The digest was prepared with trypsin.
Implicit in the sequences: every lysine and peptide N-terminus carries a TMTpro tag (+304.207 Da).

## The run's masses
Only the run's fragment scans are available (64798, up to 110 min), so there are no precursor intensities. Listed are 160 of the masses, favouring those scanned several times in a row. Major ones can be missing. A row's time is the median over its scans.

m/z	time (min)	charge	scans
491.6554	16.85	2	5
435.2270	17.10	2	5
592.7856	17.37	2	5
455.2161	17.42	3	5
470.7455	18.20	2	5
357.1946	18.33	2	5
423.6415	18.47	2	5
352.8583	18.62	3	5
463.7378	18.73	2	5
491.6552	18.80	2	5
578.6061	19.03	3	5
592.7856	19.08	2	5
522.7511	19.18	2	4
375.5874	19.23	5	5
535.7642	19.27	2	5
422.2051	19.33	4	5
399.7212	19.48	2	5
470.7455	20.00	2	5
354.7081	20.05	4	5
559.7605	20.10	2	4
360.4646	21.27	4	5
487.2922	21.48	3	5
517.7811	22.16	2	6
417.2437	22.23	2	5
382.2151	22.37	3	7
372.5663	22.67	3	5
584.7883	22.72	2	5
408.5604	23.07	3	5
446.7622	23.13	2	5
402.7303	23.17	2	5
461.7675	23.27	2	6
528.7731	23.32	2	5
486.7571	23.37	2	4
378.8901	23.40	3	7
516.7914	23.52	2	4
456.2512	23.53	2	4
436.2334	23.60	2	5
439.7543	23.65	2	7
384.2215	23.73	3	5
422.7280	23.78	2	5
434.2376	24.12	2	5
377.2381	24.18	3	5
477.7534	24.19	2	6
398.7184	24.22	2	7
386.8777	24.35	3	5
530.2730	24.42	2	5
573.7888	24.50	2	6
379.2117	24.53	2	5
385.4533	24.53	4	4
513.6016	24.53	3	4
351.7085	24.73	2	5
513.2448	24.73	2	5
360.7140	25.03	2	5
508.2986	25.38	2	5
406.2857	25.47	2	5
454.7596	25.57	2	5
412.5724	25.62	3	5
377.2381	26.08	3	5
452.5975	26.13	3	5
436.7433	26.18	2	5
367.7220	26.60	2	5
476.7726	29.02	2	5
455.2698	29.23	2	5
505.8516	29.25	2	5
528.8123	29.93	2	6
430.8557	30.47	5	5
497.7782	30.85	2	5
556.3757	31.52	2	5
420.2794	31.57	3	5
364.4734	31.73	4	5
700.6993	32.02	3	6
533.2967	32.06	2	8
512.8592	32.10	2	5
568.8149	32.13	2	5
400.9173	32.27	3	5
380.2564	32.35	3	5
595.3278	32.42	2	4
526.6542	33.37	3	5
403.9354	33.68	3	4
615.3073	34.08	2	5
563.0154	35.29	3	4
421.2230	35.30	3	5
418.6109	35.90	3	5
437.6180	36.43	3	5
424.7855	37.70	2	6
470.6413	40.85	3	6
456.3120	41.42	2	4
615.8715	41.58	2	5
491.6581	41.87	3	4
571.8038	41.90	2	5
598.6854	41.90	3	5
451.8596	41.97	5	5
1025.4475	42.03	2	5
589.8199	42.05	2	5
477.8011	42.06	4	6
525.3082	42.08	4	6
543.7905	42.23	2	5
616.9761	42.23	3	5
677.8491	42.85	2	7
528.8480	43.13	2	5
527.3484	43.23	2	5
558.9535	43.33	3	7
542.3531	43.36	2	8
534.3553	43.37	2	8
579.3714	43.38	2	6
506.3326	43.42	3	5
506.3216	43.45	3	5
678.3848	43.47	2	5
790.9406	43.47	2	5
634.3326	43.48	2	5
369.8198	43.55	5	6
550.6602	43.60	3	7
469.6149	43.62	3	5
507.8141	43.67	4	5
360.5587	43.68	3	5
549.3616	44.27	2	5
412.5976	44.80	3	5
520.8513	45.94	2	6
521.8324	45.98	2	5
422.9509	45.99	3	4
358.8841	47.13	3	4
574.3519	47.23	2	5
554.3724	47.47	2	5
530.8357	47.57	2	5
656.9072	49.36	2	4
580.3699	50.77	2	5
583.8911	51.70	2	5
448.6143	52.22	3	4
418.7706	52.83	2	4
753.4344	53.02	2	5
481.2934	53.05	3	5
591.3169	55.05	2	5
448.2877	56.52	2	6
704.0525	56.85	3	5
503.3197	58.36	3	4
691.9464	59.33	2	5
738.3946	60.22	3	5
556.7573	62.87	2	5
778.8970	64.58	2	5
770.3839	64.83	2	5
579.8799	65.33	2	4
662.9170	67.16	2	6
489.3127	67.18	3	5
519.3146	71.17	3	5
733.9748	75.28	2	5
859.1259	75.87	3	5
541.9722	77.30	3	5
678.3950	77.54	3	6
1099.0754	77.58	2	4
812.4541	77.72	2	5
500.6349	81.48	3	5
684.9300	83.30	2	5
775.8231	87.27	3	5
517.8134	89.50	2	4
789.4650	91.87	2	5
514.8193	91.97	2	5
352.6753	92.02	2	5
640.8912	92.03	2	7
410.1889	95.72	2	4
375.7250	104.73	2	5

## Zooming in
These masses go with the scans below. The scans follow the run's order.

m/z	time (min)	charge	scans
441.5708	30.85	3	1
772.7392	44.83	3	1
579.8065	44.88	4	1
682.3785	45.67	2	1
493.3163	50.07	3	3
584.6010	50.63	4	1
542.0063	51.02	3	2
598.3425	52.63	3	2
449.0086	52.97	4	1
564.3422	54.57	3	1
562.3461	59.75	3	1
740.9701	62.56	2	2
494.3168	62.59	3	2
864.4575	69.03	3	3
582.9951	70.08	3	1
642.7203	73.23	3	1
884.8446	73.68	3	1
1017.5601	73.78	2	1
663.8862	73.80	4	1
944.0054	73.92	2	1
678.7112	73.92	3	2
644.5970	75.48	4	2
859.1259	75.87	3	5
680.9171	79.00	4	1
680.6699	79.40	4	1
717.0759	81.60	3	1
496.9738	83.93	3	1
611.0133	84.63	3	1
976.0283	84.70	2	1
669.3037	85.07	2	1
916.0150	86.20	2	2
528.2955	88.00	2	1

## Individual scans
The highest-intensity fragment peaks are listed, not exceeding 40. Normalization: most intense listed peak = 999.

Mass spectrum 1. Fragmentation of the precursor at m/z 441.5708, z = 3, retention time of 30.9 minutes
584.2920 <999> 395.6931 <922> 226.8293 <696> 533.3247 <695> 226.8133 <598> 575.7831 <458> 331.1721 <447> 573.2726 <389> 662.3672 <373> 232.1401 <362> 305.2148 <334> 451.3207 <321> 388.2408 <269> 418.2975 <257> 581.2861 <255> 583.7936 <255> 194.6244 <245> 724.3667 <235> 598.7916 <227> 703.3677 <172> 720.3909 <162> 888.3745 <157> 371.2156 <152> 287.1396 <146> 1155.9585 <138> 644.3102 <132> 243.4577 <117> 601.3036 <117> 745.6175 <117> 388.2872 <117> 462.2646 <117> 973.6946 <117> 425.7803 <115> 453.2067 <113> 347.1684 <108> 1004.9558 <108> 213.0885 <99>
Possible sequences:
* LDEASDRGR - almost certain
Peak annotations: 194.6244: y3 2+, 232.1401: y2, 287.1396: y5-NH3 2+, 305.2148: whole tag, 331.1721: y6 2+, 371.2156: y3-NH3, 388.2408: y3, 395.6931: y7 2+, 418.2975: b1, 453.2067: y8 2+, 533.3247: b2, 573.2726: y5-NH3, 644.3102: y6-NH3, 662.3672: b3, 888.3745: y8-NH3

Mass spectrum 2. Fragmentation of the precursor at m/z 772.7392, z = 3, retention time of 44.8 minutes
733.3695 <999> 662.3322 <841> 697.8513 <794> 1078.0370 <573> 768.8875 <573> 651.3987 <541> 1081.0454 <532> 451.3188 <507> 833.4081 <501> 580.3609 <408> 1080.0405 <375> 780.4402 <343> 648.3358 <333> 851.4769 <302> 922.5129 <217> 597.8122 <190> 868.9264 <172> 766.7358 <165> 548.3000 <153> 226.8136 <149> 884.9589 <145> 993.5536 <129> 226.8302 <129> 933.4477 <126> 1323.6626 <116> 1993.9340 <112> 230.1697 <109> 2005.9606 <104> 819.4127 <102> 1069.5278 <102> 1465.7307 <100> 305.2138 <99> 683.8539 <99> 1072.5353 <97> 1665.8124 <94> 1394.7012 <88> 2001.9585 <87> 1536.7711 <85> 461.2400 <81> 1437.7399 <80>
Possible sequences:
* QDRYAAANEAAAEAEK - almost certain
Peak annotations: 305.2138: whole tag, 451.3188: y1, 461.2400: b5-NH3 2+, 548.3000: b2, 580.3609: y2, 597.8122: b8 2+, 651.3987: y3, 662.3322: b9 2+, 697.8513: b10 2+, 733.3695: b11 2+, 766.7358: p-H2O 3+, 768.8875: b12 2+, 780.4402: y4, 833.4081: b13 2+, 851.4769: y5, 868.9264: b14 2+, 884.9589: y14 2+, 922.5129: y6, 933.4477: b15 2+, 993.5536: y7, 1323.6626: b9, 1394.7012: b10, 1437.7399: a11, 1465.7307: b11, 1536.7711: b12, 1665.8124: b13

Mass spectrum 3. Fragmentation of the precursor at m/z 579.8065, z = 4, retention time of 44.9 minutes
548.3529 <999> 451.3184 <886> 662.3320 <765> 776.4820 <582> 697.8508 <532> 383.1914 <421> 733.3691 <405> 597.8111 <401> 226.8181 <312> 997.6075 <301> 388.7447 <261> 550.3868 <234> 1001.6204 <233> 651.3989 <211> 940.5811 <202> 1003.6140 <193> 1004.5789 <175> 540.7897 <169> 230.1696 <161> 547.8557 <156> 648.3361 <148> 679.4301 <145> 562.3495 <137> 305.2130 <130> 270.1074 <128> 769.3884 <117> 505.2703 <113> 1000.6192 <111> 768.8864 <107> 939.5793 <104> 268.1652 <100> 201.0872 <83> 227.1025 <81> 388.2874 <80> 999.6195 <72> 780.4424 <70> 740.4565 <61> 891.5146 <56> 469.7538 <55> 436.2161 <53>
The same neutral mass as scan 2, at another charge and at about the same time. Shared peaks include that scan's b8 2+, b9 2+, b10 2+, b11 2+, b12 2+, y1, y3 and y4.
Possible sequences:
* QDRYAAANEAAAEAEK - almost certain
Peak annotations: 201.0872: int. EA, 305.2130: whole tag, 451.3184: y1, 469.7538: b5 2+, 505.2703: b6 2+, 540.7897: b7 2+, 562.3495: y2-H2O, 597.8111: b8 2+, 651.3989: y3, 662.3320: b9 2+, 697.8508: b10 2+, 733.3691: b11 2+, 768.8864: b12 2+, 769.3884: b12 2+ isotope, 780.4424: y4

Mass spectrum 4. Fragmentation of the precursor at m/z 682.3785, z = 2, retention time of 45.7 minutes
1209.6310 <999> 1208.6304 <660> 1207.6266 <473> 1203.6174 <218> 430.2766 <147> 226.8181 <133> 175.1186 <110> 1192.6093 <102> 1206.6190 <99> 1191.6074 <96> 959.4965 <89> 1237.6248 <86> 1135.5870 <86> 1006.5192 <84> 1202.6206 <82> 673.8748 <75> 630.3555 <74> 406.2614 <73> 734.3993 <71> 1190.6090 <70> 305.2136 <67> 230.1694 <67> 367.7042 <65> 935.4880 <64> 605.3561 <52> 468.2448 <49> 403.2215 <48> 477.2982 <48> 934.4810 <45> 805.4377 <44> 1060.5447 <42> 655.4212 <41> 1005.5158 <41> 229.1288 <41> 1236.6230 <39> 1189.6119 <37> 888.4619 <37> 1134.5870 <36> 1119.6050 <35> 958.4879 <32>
Possible sequences:
* TAQEAEALAR - almost certain
Peak annotations: 175.1186: y1, 229.1288: y2-NH3, 305.2136: whole tag, 406.2614: b1, 430.2766: y4, 477.2982: b2, 605.3561: b3, 630.3555: y6, 734.3993: b4, 805.4377: b5, 934.4810: b6, 958.4879: y9, 1005.5158: b7

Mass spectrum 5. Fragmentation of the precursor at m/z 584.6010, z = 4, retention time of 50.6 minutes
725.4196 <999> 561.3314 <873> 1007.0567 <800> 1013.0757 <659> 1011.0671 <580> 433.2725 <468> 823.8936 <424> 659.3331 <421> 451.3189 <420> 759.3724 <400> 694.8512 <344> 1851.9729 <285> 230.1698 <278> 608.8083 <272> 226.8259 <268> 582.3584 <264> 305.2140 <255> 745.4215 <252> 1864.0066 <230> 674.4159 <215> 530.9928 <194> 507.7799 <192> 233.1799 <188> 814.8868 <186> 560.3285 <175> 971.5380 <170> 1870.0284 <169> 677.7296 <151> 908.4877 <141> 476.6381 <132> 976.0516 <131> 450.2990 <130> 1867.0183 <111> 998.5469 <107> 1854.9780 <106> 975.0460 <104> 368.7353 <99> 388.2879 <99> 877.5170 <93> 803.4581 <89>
Possible sequences:
* KKEEYYMK - highly likely
Peak annotations: 305.2140: whole tag, 451.3189: y1, 476.6381: b4 3+, 530.9928: b5 3+, 582.3584: y2, 745.4215: y3, 877.5170: b6 2+, 908.4877: y4

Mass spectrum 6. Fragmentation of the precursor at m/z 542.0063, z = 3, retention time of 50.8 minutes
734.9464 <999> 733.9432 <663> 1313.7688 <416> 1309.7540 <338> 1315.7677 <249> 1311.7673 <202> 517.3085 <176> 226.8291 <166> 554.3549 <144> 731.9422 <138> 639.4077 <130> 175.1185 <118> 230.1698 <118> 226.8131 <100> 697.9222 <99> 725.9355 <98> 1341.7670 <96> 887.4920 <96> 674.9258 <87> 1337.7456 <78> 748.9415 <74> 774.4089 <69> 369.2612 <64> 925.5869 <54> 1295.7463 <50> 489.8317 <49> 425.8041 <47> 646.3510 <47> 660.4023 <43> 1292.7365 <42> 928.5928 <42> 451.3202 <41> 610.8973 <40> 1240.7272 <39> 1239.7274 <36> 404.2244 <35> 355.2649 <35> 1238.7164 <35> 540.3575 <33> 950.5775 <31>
Possible sequences:
* KLQELGATR - almost certain
Peak annotations: 175.1185: y1, 369.2612: b1 2+, 404.2244: y4, 425.8041: b2 2+, 489.8317: b3 2+, 517.3085: y5, 554.3549: b4 2+, 610.8973: b5 2+, 639.4077: b6 2+, 646.3510: y6, 674.9258: b7 2+, 774.4089: y7, 887.4920: y8

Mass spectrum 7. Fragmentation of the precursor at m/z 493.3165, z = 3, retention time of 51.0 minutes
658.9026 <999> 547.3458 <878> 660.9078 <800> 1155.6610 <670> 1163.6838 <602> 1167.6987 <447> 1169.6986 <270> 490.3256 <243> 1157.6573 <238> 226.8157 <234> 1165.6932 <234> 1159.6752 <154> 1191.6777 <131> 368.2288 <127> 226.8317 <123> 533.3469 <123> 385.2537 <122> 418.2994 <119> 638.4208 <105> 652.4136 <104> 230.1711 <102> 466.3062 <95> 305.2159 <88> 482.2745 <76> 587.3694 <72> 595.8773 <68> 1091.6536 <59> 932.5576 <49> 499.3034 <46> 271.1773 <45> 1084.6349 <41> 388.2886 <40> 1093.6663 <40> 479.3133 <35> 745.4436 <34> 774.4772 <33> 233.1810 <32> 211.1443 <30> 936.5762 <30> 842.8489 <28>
Possible sequences:
* LEKNPLR - almost certain
Peak annotations: 271.1773: y2-NH3, 305.2159: whole tag, 368.2288: y3-NH3, 385.2537: y3, 418.2994: b1, 466.3062: y5 2+, 482.2745: y4-NH3, 490.3256: b3 2+, 499.3034: y4, 547.3458: b2, 587.3694: b5-NH3 2+, 595.8773: b5 2+, 652.4136: b6 2+, 1093.6663: b4

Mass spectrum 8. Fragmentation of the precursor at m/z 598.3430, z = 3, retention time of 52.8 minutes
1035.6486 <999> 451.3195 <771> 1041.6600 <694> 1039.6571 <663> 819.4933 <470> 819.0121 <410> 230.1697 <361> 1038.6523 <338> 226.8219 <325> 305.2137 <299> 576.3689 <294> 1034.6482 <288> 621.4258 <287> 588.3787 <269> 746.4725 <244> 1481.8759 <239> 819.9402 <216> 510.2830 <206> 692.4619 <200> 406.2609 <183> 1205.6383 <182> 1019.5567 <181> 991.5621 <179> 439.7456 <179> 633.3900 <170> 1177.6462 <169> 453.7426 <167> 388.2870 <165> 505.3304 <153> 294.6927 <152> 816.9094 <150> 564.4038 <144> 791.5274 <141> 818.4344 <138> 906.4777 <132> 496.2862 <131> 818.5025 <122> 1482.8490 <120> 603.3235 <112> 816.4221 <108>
Possible sequences:
* RAENMLWHK - almost certain
Peak annotations: 294.6927: y2 2+, 305.2137: whole tag, 451.3195: y1, 453.7426: b5 2+, 510.2830: b6 2+, 588.3787: y2, 603.3235: b7 2+, 906.4777: b5, 991.5621: a6, 1019.5567: b6, 1177.6462: a7, 1205.6383: b7

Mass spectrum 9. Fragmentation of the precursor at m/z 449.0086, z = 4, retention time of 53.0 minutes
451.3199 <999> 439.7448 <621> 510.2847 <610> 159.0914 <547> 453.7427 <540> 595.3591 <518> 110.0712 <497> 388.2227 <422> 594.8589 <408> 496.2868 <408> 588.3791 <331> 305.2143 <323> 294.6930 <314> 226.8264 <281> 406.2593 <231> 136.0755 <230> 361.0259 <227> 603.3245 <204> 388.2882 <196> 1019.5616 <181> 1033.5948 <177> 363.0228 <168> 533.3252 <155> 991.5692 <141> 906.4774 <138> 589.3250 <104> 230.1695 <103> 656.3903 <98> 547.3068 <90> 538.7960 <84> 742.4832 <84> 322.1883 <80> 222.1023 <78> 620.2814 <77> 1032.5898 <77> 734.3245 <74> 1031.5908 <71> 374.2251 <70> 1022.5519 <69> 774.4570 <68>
The same neutral mass as scan 8, at another charge and at about the same time. The peaks in common include scan 8's b5, b5 2+, b6, b6 2+, b7 2+, y1, y2 and y2 2+.
Possible sequences:
* RAENMLWHK - almost certain
Peak annotations: 110.0712: imm H, 159.0914: imm W, 294.6930: y2 2+, 305.2143: whole tag, 388.2227: b4 2+, 451.3199: y1, 453.7427: b5 2+, 510.2847: b6 2+, 588.3791: y2, 603.3245: b7 2+, 774.4570: y3, 906.4774: b5, 991.5692: a6, 1019.5616: b6

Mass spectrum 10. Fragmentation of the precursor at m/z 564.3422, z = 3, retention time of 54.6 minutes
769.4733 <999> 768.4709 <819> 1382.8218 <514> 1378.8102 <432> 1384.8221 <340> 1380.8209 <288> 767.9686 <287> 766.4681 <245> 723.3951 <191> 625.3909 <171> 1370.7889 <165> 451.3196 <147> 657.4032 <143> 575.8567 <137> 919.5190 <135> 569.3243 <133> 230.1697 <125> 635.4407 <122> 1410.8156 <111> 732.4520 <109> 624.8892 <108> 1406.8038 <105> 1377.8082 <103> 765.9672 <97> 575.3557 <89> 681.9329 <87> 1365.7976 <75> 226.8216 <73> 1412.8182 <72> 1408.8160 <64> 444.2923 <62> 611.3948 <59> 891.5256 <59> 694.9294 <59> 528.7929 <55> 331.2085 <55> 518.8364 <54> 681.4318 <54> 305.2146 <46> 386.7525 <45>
Possible sequences:
* TYPGPVHALK - highly likely
Peak annotations: 305.2146: whole tag, 386.7525: y4 2+, 451.3196: y1, 528.7929: b7 2+, 569.3243: b2, 635.4407: y3, 723.3951: b4, 891.5256: a6, 919.5190: b6

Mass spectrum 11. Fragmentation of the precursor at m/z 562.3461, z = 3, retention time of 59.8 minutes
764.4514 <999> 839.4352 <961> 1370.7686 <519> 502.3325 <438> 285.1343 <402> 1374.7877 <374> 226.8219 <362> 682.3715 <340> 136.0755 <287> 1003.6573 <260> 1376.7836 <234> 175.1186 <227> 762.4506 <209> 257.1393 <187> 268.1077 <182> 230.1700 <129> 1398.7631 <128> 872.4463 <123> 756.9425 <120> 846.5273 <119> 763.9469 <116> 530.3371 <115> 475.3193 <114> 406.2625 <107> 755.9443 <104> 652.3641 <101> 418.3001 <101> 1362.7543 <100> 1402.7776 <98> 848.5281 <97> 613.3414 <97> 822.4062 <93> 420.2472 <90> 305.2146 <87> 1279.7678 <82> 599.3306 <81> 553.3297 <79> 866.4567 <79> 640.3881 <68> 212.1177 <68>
Possible sequences:
* TFQ[Deamidated]PSVLKR - almost certain
Peak annotations: 175.1186: y1, 305.2146: whole tag, 406.2625: b1, 502.3325: y6 2+, 553.3297: b2, 640.3881: y8 2+, 682.3715: b3, 866.4567: b5, 1003.6573: y6, 1279.7678: y8

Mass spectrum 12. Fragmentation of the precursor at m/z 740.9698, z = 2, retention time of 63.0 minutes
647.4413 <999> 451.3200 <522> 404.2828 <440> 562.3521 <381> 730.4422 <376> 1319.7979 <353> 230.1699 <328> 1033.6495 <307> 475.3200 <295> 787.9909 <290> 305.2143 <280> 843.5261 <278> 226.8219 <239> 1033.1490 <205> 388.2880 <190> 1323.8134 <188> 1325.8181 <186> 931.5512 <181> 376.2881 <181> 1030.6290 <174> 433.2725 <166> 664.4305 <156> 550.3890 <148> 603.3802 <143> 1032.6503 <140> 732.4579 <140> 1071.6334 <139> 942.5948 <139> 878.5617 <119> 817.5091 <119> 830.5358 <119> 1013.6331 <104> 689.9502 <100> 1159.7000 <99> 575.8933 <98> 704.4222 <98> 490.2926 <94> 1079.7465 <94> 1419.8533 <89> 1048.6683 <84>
Possible sequences:
* QGLTLNVK - almost certain
Peak annotations: 305.2143: whole tag, 433.2725: b1, 451.3200: y1, 490.2926: b2, 550.3890: y2, 603.3802: b3, 664.4305: y3, 704.4222: b4, 732.4579: p-NH3 2+, 817.5091: b5, 878.5617: y5, 931.5512: b6, 1030.6290: b7, 1048.6683: y7
Further peaks fit a co-eluting peptide: VASPAIVEAKPVK, 3+, precursor 741.14. Ions: 475.3200: b2, 562.3521: b3, 647.4413: y3, 730.4422: b5, 843.5261: b6, 942.5948: b7, 1071.6334: b8, 1079.7465: y4

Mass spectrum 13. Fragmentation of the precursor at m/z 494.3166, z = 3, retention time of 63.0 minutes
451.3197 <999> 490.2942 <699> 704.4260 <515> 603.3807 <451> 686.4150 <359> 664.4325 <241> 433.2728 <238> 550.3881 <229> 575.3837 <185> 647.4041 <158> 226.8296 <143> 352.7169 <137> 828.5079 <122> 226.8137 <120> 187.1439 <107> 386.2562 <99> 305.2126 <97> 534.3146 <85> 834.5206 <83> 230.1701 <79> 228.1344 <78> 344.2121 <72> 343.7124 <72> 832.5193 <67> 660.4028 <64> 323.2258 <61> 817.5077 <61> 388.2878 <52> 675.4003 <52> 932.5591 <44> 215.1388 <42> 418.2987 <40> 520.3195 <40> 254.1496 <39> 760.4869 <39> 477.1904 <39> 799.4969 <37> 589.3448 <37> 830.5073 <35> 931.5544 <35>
The same neutral mass as scan 12, in a different charge state and at about the same time. Recurring here: that scan's b2, b3, b4, b5, b6, y1, y2 and y3.
Possible sequences:
* QGLTLNVK - almost certain
Peak annotations: 187.1439: int. LT-CO, 215.1388: int. LT, 228.1344: int. LN, 305.2126: whole tag, 433.2728: b1, 451.3197: y1, 490.2942: b2, 550.3881: y2, 575.3837: a3, 603.3807: b3, 647.4041: y3-NH3, 664.4325: y3, 686.4150: b4-H2O, 704.4260: b4, 760.4869: y4-NH3, 799.4969: b5-H2O, 817.5077: b5, 931.5544: b6

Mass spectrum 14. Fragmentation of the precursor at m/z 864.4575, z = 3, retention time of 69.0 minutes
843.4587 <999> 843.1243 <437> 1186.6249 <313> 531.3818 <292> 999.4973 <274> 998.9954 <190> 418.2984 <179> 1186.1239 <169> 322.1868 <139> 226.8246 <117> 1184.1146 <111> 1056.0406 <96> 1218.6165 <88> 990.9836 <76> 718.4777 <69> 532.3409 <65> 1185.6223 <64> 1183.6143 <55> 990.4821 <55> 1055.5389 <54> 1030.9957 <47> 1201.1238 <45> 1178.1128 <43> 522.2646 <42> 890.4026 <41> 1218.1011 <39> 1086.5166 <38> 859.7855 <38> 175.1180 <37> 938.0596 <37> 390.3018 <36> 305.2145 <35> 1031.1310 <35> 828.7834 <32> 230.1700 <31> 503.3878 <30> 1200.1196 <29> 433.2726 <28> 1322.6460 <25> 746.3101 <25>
Possible sequences:
* LIPPSQTFPRPAPM[Oxidation]SEAEFR - highly likely
Peak annotations: 175.1180: y1, 305.2145: whole tag, 322.1868: y2, 390.3018: a1, 418.2984: b1, 503.3878: a2, 522.2646: y4, 531.3818: b2, 843.1243: p-CH4SO 3+, 843.4587: p-CH4SO 3+ isotope, 998.9954: y18-CH4SO 2+, 999.4973: y18-CH4SO 2+ isotope, 1030.9957: y18 2+, 1086.5166: y10-CH4SO, 1200.1196: b19-H2O 2+

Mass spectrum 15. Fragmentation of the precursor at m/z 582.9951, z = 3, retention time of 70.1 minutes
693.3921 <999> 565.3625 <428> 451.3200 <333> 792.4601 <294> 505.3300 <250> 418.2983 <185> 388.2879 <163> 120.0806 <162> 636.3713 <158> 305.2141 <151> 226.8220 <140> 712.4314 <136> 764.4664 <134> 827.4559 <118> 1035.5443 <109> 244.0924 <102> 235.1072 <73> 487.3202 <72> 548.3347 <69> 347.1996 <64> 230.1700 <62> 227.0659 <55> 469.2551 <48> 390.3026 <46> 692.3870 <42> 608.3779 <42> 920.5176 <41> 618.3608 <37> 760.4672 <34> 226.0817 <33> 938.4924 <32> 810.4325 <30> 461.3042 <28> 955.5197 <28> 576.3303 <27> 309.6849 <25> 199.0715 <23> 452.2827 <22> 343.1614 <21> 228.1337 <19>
Possible sequences:
* LSMGVQDFNK - almost certain
Peak annotations: 120.0806: imm F, 228.1337: int. VQ, 244.0924: int. QD, 305.2141: whole tag, 343.1614: int. VQD, 390.3026: a1, 418.2983: b1, 451.3200: y1, 469.2551: y5-H2O 2+, 487.3202: b2-H2O, 505.3300: b2, 548.3347: y2-NH3, 565.3625: y2, 608.3779: a3, 618.3608: b3-H2O, 636.3713: b3, 693.3921: b4, 712.4314: y3, 764.4664: a5, 792.4601: b5, 810.4325: y4-NH3, 827.4559: y4, 920.5176: b6, 938.4924: y5-NH3, 955.5197: y5, 1035.5443: b7

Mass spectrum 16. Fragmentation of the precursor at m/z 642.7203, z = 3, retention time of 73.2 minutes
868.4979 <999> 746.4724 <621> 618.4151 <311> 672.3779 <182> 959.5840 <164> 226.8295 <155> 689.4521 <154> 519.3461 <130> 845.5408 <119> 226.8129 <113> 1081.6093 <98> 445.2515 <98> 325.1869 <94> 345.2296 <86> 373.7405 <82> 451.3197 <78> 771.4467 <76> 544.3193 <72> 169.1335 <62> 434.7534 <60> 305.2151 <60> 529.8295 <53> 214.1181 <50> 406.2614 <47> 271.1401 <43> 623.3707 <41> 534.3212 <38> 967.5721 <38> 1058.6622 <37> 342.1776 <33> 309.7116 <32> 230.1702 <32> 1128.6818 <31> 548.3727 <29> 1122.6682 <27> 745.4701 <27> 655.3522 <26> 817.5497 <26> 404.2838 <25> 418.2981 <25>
Possible sequences:
* TLVAGVNVPVQVGGGVR - almost certain
Peak annotations: 214.1181: int. VN, 271.1401: int. GVN, 305.2151: whole tag, 325.1869: int. PVQ, 342.1776: int. AGVN, 406.2614: b1, 434.7534: y9 2+, 445.2515: y5, 519.3461: b2, 544.3193: y6, 618.4151: b3, 655.3522: y7-NH3, 672.3779: y7, 689.4521: b4, 746.4724: b5, 771.4467: y8, 817.5497: a6, 845.5408: b6, 868.4979: y9, 959.5840: b7, 967.5721: y10, 1081.6093: y11

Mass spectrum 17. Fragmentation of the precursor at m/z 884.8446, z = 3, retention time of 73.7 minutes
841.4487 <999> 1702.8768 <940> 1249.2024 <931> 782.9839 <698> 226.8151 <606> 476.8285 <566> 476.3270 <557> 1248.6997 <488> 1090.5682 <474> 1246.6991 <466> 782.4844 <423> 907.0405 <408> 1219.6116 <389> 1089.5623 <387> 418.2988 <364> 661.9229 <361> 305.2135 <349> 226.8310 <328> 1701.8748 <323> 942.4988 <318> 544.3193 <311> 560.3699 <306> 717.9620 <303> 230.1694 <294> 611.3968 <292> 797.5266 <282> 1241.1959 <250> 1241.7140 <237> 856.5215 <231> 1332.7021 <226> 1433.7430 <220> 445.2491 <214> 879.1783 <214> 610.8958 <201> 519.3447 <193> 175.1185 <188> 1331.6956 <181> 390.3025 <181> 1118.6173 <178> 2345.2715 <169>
Possible sequences:
* LTKPATTLEFTPAEVAAQR - almost certain
Peak annotations: 175.1185: y1, 305.2135: whole tag, 390.3025: a1, 418.2988: b1, 445.2491: y4, 476.3270: b3 2+, 476.8285: b3 2+ isotope, 519.3447: b2, 544.3193: y5, 560.3699: b5 2+, 610.8958: b6 2+, 611.3968: b6 2+ isotope, 717.9620: b8 2+, 782.4844: b9 2+, 782.9839: b9 2+ isotope, 841.4487: y8, 879.1783: p-NH3 3+, 942.4988: y9, 1089.5623: y10, 1090.5682: y10 isotope, 1331.6956: y12, 1332.7021: y12 isotope, 1701.8748: y16

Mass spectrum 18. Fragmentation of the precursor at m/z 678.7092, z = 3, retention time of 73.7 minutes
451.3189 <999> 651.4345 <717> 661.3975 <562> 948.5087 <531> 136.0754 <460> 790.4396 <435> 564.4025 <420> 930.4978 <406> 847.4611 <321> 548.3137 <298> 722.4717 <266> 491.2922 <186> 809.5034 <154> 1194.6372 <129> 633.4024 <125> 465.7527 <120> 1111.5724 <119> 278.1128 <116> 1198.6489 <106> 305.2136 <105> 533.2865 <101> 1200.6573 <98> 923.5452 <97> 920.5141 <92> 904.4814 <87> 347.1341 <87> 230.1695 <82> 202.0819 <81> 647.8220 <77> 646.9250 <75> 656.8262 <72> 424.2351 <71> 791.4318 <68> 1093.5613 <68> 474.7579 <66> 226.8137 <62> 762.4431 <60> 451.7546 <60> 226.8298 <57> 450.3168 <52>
Possible sequences:
* WGLEGTYNSASLK - almost certain
Peak annotations: 136.0754: imm Y, 202.0819: int. NS, 278.1128: int. YN, 305.2136: whole tag, 451.3189: y1, 491.2922: b1, 548.3137: b2, 564.4025: y2, 633.4024: a3, 651.4345: y3, 661.3975: b3, 722.4717: y4, 762.4431: a4, 790.4396: b4, 809.5034: y5, 847.4611: b5, 920.5141: a6, 923.5452: y6, 930.4978: b6-H2O, 948.5087: b6, 1093.5613: b7-H2O, 1111.5724: b7

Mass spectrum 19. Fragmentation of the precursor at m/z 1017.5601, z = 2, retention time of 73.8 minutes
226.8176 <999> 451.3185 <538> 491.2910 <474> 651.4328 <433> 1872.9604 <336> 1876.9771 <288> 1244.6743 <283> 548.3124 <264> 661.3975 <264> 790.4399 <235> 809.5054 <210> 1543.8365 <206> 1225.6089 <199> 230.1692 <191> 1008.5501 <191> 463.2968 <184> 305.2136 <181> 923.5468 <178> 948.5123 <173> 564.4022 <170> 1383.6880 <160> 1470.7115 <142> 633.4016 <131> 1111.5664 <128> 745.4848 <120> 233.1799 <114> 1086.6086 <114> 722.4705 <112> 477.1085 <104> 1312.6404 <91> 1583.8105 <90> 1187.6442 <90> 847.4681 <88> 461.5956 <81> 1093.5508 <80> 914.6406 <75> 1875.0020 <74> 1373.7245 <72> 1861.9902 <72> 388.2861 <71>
The same neutral mass as scan 18, in a different charge state and at about the same time. Shared peaks include scan 18's b6, b7, y1, y2, y3, y4, y5 and y6.
Possible sequences:
* WGLEGTYNSASLK - almost certain
Peak annotations: 305.2136: whole tag, 451.3185: y1, 463.2968: a1, 491.2910: b1, 548.3124: b2, 564.4022: y2, 633.4016: a3, 651.4328: y3, 661.3975: b3, 722.4705: y4, 790.4399: b4, 809.5054: y5, 847.4681: b5, 923.5468: y6, 948.5123: b6, 1008.5501: p-H2O 2+, 1086.6086: y7, 1093.5508: b7-H2O, 1111.5664: b7, 1187.6442: y8, 1225.6089: b8, 1244.6743: y9, 1312.6404: b9, 1373.7245: y10, 1383.6880: b10, 1470.7115: b11, 1543.8365: y12, 1583.8105: b12

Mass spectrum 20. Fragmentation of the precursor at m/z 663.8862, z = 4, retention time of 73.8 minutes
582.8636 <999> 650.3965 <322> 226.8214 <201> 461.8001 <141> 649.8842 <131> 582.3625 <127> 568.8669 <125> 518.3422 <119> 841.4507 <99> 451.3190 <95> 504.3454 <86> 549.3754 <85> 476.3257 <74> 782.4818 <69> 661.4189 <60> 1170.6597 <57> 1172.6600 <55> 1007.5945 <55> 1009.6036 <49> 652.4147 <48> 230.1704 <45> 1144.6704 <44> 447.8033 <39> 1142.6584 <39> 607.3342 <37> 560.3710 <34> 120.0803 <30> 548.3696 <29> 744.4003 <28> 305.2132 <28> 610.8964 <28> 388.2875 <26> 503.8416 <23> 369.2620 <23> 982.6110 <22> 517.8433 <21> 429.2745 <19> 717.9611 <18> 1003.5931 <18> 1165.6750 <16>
The same neutral mass as scan 17, at another charge and at about the same time. Recurring here: that scan's b3 2+, b5 2+, b6 2+, b8 2+, b9 2+ and y8.
Possible sequences:
* LTKPATTLEFTPAEVAAQR - highly likely
Peak annotations: 120.0803: imm F, 305.2132: whole tag, 476.3257: b3 2+, 560.3710: b5 2+, 610.8964: b6 2+, 652.4147: b7-H2O 2+, 661.4189: b7 2+, 717.9611: b8 2+, 744.4003: y7, 782.4818: b9 2+, 841.4507: y8

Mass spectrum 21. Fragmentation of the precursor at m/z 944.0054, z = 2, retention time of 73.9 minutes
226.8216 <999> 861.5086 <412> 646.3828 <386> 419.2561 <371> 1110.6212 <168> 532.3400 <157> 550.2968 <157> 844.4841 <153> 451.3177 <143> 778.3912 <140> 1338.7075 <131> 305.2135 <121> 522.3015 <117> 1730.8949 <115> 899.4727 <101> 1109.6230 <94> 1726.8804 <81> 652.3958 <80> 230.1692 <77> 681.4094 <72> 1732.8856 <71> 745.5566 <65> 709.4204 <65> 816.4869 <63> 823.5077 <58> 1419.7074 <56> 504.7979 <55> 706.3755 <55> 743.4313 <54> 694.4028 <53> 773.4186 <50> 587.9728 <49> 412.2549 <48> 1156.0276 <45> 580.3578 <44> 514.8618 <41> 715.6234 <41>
Possible sequences:
* NMPMPISMTEK - almost certain
Peak annotations: 305.2135: whole tag, 419.2561: b1, 451.3177: y1, 522.3015: a2, 550.2968: b2, 580.3578: y2, 681.4094: y3, 778.3912: b4, 899.4727: y5, 1109.6230: y7
Further peaks fit a co-eluting peptide: AYLGLQGTYHYVNFSDENK, 3+, precursor 943.16. Ions: 652.3958: b3, 694.4028: y3, 709.4204: b4, 1419.7074: y9

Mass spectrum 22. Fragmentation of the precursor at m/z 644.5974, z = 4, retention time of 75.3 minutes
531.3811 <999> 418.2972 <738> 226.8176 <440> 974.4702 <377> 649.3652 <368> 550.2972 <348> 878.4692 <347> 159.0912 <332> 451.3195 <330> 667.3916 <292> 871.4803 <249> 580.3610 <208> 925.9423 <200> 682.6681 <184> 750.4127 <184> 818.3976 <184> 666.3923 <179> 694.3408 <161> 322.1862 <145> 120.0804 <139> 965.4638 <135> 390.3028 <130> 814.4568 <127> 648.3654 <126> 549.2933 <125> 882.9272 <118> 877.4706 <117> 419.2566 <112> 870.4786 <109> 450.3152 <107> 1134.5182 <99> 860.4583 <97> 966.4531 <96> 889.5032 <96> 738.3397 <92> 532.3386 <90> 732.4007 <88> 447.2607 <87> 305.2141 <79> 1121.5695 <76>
Relative to scan 14, this peptide measures about 15.99 Da lighter. Shared peaks include that scan's b1, b2 and y2.
Possible sequences:
* LIPPSQTFPRPAPMSEAEFR - almost certain
Peak annotations: 120.0804: imm F, 305.2141: whole tag, 322.1862: y2, 390.3028: a1, 418.2972: b1, 531.3811: b2, 694.3408: y12 2+, 738.3397: y6, 818.3976: y14 2+, 925.9423: y16 2+, 965.4638: y17-H2O 2+, 974.4702: y17 2+, 1134.5182: y10

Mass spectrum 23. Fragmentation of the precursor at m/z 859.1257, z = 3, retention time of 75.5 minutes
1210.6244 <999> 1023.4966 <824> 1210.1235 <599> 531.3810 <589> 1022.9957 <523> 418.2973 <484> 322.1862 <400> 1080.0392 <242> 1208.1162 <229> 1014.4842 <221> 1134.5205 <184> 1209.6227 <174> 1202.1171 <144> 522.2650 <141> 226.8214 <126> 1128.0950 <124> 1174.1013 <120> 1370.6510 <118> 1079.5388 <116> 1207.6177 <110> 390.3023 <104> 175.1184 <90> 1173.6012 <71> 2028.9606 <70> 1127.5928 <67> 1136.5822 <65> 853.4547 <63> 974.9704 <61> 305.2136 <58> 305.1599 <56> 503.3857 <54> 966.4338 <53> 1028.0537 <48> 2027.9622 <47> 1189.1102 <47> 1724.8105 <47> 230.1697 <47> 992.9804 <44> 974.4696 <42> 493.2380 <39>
Same neutral mass as scan 22, in a different charge state and at about the same time. The peaks in common include that scan's b1, b2, y2, y10 and y17 2+.
Possible sequences:
* LIPPSQTFPRPAPMSEAEFR - highly likely
Peak annotations: 175.1184: y1, 305.1599: y2-NH3, 305.2136: whole tag, 322.1862: y2, 390.3023: a1, 418.2973: b1, 503.3857: a2, 522.2650: y4, 531.3810: b2, 853.4547: p-NH3 3+, 966.4338: y8, 974.4696: y17 2+, 974.9704: y17 2+ isotope, 1014.4842: y18-NH3 2+, 1022.9957: y18 2+, 1023.4966: y18 2+ isotope, 1079.5388: y19 2+, 1080.0392: y19 2+ isotope, 1127.5928: b18 2+, 1128.0950: b18 2+ isotope, 1134.5205: y10, 1370.6510: y12-NH3, 2027.9622: y18-NH3, 2028.9606: y18-NH3 isotope

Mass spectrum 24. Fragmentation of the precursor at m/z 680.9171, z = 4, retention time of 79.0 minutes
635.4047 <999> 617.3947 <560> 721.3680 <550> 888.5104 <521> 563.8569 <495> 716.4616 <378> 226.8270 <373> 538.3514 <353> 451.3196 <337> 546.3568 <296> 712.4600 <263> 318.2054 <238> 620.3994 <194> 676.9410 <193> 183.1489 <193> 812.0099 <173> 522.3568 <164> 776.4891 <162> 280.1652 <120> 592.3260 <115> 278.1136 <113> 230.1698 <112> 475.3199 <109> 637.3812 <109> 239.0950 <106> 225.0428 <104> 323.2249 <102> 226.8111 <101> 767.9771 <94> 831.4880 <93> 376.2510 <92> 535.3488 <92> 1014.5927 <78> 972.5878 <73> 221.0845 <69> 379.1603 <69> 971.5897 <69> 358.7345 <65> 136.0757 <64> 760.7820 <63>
Possible sequences:
* AVAAVN[Deamidated]GPIAQALIGKDAK - about even
* AVAAVN[Deamidated]GPIAQAILGKDAK - about even
I/L variants: identical fragment masses.
Peak annotations, taking the likeliest candidate: 376.2510: b1, 451.3196: y1, 475.3199: b2, 522.3568: y2, 535.3488: y4 2+, 546.3568: b3, 563.8569: y5 2+, 617.3947: b4, 620.3994: y6 2+, 637.3812: y3, 676.9410: y7 2+, 712.4600: y8 2+, 716.4616: b5, 767.9771: y9-NH3 2+, 776.4891: y9 2+, 812.0099: y10 2+, 831.4880: b6, 888.5104: b7

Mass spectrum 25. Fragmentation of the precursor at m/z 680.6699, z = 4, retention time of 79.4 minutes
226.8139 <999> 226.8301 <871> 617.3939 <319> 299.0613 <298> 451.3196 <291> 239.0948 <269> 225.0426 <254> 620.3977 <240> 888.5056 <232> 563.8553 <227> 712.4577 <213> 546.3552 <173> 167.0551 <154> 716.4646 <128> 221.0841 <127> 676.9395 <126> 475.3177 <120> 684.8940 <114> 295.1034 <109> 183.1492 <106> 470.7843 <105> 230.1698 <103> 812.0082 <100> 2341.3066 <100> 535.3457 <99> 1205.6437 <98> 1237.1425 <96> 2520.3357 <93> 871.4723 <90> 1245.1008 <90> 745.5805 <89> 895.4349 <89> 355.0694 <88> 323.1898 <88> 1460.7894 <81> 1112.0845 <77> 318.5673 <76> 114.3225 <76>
Possible sequences:
* AVAAVNGPIAQALIGKDAK - about even
* AVAAVNGPIAQAILGKDAK - about even
I/L variants: identical fragment masses.
Peak annotations, taking the likeliest candidate: 451.3196: y1, 475.3177: b2, 535.3457: y4 2+, 546.3552: b3, 563.8553: y5 2+, 617.3939: b4, 620.3977: y6 2+, 676.9395: y7 2+, 712.4577: y8 2+, 716.4646: b5, 812.0082: y10 2+

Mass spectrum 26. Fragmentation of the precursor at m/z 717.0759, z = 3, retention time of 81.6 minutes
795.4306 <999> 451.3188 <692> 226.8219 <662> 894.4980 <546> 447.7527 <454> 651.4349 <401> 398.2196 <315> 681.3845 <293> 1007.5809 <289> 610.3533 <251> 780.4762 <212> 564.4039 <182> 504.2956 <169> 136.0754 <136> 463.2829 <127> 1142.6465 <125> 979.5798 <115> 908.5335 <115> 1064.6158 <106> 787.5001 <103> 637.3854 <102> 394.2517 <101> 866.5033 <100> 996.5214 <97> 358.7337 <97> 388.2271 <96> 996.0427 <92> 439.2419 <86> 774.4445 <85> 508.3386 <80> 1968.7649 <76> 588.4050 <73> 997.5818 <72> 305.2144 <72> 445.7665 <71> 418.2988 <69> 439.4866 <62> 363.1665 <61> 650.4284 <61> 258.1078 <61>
Possible sequences:
* SAFANVIYAQESLK - almost certain
Peak annotations: 136.0754: imm Y, 258.1078: int. QE, 305.2144: whole tag, 363.1665: int. YAQ, 445.7665: y5-H2O 2+, 451.3188: y1, 463.2829: b2, 564.4039: y2, 610.3533: b3, 651.4349: y3, 681.3845: b4, 780.4762: y4, 795.4306: b5, 866.5033: a6, 894.4980: b6, 908.5335: y5, 979.5798: y6, 1007.5809: b7, 1142.6465: y7
Further peaks fit a co-eluting peptide: LGIQAFEPVLHEGK, 3+, precursor 716.09. Ions: 508.3386: y2, 588.4050: b3, 637.3854: y3, 774.4445: y4, 787.5001: b5

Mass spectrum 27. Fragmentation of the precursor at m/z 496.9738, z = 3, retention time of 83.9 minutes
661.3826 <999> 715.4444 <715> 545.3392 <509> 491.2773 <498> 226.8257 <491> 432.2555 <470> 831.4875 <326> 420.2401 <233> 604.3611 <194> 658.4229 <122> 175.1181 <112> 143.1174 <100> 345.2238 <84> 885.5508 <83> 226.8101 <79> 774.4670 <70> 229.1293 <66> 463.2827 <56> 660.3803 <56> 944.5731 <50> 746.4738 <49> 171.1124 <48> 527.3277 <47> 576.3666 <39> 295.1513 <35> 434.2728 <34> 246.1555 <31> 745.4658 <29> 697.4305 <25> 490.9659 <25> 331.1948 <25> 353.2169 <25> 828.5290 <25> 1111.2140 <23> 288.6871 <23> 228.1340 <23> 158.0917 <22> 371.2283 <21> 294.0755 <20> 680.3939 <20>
Possible sequences:
* DAIGIGLLSVAR - almost certain
Peak annotations: 143.1174: int. IG-CO, 158.0917: y1-NH3, 171.1124: int. IG, 175.1181: y1, 228.1340: int. GIG, 229.1293: y2-NH3, 246.1555: y2, 345.2238: y3, 371.2283: int. GLLS, 420.2401: b1, 432.2555: y4, 434.2728: y9-H2O 2+, 463.2827: a2, 490.9659: p-H2O 3+, 491.2773: b2, 527.3277: y5-H2O, 545.3392: y5, 576.3666: a3, 604.3611: b3, 658.4229: y6, 661.3826: b4, 697.4305: y7-H2O, 715.4444: y7, 746.4738: a5, 774.4670: b5, 828.5290: y8, 831.4875: b6, 885.5508: y9, 944.5731: b7

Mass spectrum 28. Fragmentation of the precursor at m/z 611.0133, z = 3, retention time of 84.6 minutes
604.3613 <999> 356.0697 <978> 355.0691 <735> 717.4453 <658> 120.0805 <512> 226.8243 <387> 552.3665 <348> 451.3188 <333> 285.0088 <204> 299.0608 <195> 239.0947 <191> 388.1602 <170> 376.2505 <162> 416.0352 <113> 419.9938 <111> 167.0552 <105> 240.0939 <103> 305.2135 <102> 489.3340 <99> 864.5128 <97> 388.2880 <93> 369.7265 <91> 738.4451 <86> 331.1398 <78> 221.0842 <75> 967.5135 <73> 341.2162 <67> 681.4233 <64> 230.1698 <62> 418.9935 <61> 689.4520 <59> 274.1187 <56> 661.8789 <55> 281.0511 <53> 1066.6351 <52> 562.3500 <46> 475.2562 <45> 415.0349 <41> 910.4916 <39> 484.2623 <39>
Possible sequences:
* AIDLFGGN[Ammonia-loss]GFTK - more likely than not
Peak annotations: 120.0805: imm F, 305.2135: whole tag, 341.2162: y3-H2O 2+, 369.7265: y4-H2O 2+, 376.2505: b1, 451.3188: y1, 475.2562: y7-H2O 2+, 484.2623: y7 2+, 489.3340: b2, 552.3665: y2, 604.3613: b3, 681.4233: y3-H2O, 689.4520: a4, 717.4453: b4, 738.4451: y4-H2O, 864.5128: b5, 910.4916: y6, 967.5135: y7

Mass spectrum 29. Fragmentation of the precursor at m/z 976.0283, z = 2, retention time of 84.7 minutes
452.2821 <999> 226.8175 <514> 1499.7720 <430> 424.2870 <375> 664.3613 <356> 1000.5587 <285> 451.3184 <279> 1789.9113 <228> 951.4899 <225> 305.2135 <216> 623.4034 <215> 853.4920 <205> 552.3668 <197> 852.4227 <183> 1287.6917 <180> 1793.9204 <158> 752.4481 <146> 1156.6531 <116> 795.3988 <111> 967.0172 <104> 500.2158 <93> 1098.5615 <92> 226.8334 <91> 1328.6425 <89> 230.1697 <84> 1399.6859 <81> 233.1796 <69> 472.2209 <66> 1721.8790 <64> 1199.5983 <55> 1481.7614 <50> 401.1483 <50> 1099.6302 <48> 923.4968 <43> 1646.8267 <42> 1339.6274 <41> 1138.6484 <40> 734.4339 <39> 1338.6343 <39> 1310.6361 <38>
Possible sequences:
* FPDMGVFTEATK - almost certain
Peak annotations: 305.2135: whole tag, 401.1483: int. PDMG, 424.2870: a1, 451.3184: y1, 452.2821: b1, 500.2158: int. PDMGV, 552.3668: y2, 623.4034: y3, 664.3613: b3, 734.4339: y4-H2O, 752.4481: y4, 795.3988: b4, 852.4227: b5, 853.4920: y5, 923.4968: a6, 951.4899: b6, 967.0172: p-H2O 2+, 1000.5587: y6, 1098.5615: b7, 1099.6302: y7, 1138.6484: y8-H2O, 1156.6531: y8, 1199.5983: b8, 1287.6917: y9, 1310.6361: b9-H2O, 1328.6425: b9, 1399.6859: b10, 1481.7614: y11-H2O, 1499.7720: y11

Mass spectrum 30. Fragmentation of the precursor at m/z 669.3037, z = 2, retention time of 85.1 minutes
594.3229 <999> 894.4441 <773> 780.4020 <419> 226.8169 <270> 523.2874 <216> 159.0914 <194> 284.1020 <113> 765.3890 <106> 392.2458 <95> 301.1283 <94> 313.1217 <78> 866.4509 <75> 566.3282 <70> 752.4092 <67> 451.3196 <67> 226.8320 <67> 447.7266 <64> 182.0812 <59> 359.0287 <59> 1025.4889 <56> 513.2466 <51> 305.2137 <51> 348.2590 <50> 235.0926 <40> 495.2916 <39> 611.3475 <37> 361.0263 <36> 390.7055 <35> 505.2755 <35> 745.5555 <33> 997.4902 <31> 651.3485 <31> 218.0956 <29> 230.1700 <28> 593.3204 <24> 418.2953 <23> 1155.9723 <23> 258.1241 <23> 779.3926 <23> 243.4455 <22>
Possible sequences: unassigned

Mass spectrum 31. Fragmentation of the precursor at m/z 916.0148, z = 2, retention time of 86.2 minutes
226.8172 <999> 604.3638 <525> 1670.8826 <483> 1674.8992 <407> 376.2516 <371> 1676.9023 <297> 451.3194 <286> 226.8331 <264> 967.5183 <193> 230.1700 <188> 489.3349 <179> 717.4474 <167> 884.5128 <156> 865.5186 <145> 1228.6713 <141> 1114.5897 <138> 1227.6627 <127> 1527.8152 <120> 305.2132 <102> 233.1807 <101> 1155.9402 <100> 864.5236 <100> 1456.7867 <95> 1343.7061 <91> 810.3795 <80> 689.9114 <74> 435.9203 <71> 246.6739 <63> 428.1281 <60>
Possible sequences:
* AIDLFGGN[Ammonia-loss]GFTK - more likely than not
Peak annotations: 305.2132: whole tag, 376.2516: b1, 451.3194: y1, 489.3349: b2, 604.3638: b3, 717.4474: b4, 864.5236: b5, 967.5183: y7, 1114.5897: y8, 1227.6627: y9, 1228.6713: y9 isotope

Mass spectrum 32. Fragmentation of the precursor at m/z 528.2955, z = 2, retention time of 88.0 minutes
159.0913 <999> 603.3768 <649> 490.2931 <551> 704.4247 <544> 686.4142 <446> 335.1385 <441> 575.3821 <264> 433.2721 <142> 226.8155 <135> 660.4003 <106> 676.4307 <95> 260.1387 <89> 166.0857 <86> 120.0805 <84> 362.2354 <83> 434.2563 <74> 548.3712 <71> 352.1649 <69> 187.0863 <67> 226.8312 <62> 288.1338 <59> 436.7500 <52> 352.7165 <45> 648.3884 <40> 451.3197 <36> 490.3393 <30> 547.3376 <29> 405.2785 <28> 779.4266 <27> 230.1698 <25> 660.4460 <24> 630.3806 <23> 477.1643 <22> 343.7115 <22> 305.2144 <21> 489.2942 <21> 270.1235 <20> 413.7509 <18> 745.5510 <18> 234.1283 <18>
Possible sequences:
* GAGLTWF - almost certain
Peak annotations: 120.0805: imm F, 159.0913: imm W, 166.0857: y1, 260.1387: int. TW-CO, 270.1235: int. TW-H2O, 288.1338: int. TW, 305.2144: whole tag, 352.1649: y2, 362.2354: b1, 405.2785: a2, 433.2721: b2, 490.2931: b3, 575.3821: a4, 603.3768: b4, 676.4307: a5, 686.4142: b5-H2O, 704.4247: b5

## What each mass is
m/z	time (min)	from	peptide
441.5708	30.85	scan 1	LDEASDRGR
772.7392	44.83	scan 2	QDRYAAANEAAAEAEK
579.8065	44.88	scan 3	QDRYAAANEAAAEAEK
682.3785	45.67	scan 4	TAQEAEALAR
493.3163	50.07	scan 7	LEKNPLR
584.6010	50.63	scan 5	KKEEYYMK
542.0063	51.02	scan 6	KLQELGATR
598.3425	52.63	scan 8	RAENMLWHK
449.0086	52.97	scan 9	RAENMLWHK
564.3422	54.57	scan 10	TYPGPVHALK
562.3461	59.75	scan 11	TFQ[Deamidated]PSVLKR
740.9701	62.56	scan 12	QGLTLNVK
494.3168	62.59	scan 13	QGLTLNVK
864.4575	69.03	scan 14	LIPPSQTFPRPAPM[Oxidation]SEAEFR
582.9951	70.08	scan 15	LSMGVQDFNK
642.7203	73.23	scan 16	TLVAGVNVPVQVGGGVR
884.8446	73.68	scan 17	LTKPATTLEFTPAEVAAQR
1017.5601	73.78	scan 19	WGLEGTYNSASLK
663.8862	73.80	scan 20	LTKPATTLEFTPAEVAAQR
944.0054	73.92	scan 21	NMPMPISMTEK
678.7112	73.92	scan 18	WGLEGTYNSASLK
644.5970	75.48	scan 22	LIPPSQTFPRPAPMSEAEFR
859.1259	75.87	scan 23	LIPPSQTFPRPAPMSEAEFR
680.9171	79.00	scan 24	AVAAVN[Deamidated]GPIAQALIGKDAK (I or L uncertain)
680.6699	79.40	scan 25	AVAAVNGPIAQALIGKDAK (I or L uncertain)
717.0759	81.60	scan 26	SAFANVIYAQESLK
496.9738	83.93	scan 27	DAIGIGLLSVAR
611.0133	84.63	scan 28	AIDLFGGN[Ammonia-loss]GFTK (uncertain)
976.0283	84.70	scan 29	FPDMGVFTEATK
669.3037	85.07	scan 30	unknown
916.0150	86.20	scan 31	AIDLFGGN[Ammonia-loss]GFTK (uncertain)
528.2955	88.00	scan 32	GAGLTWF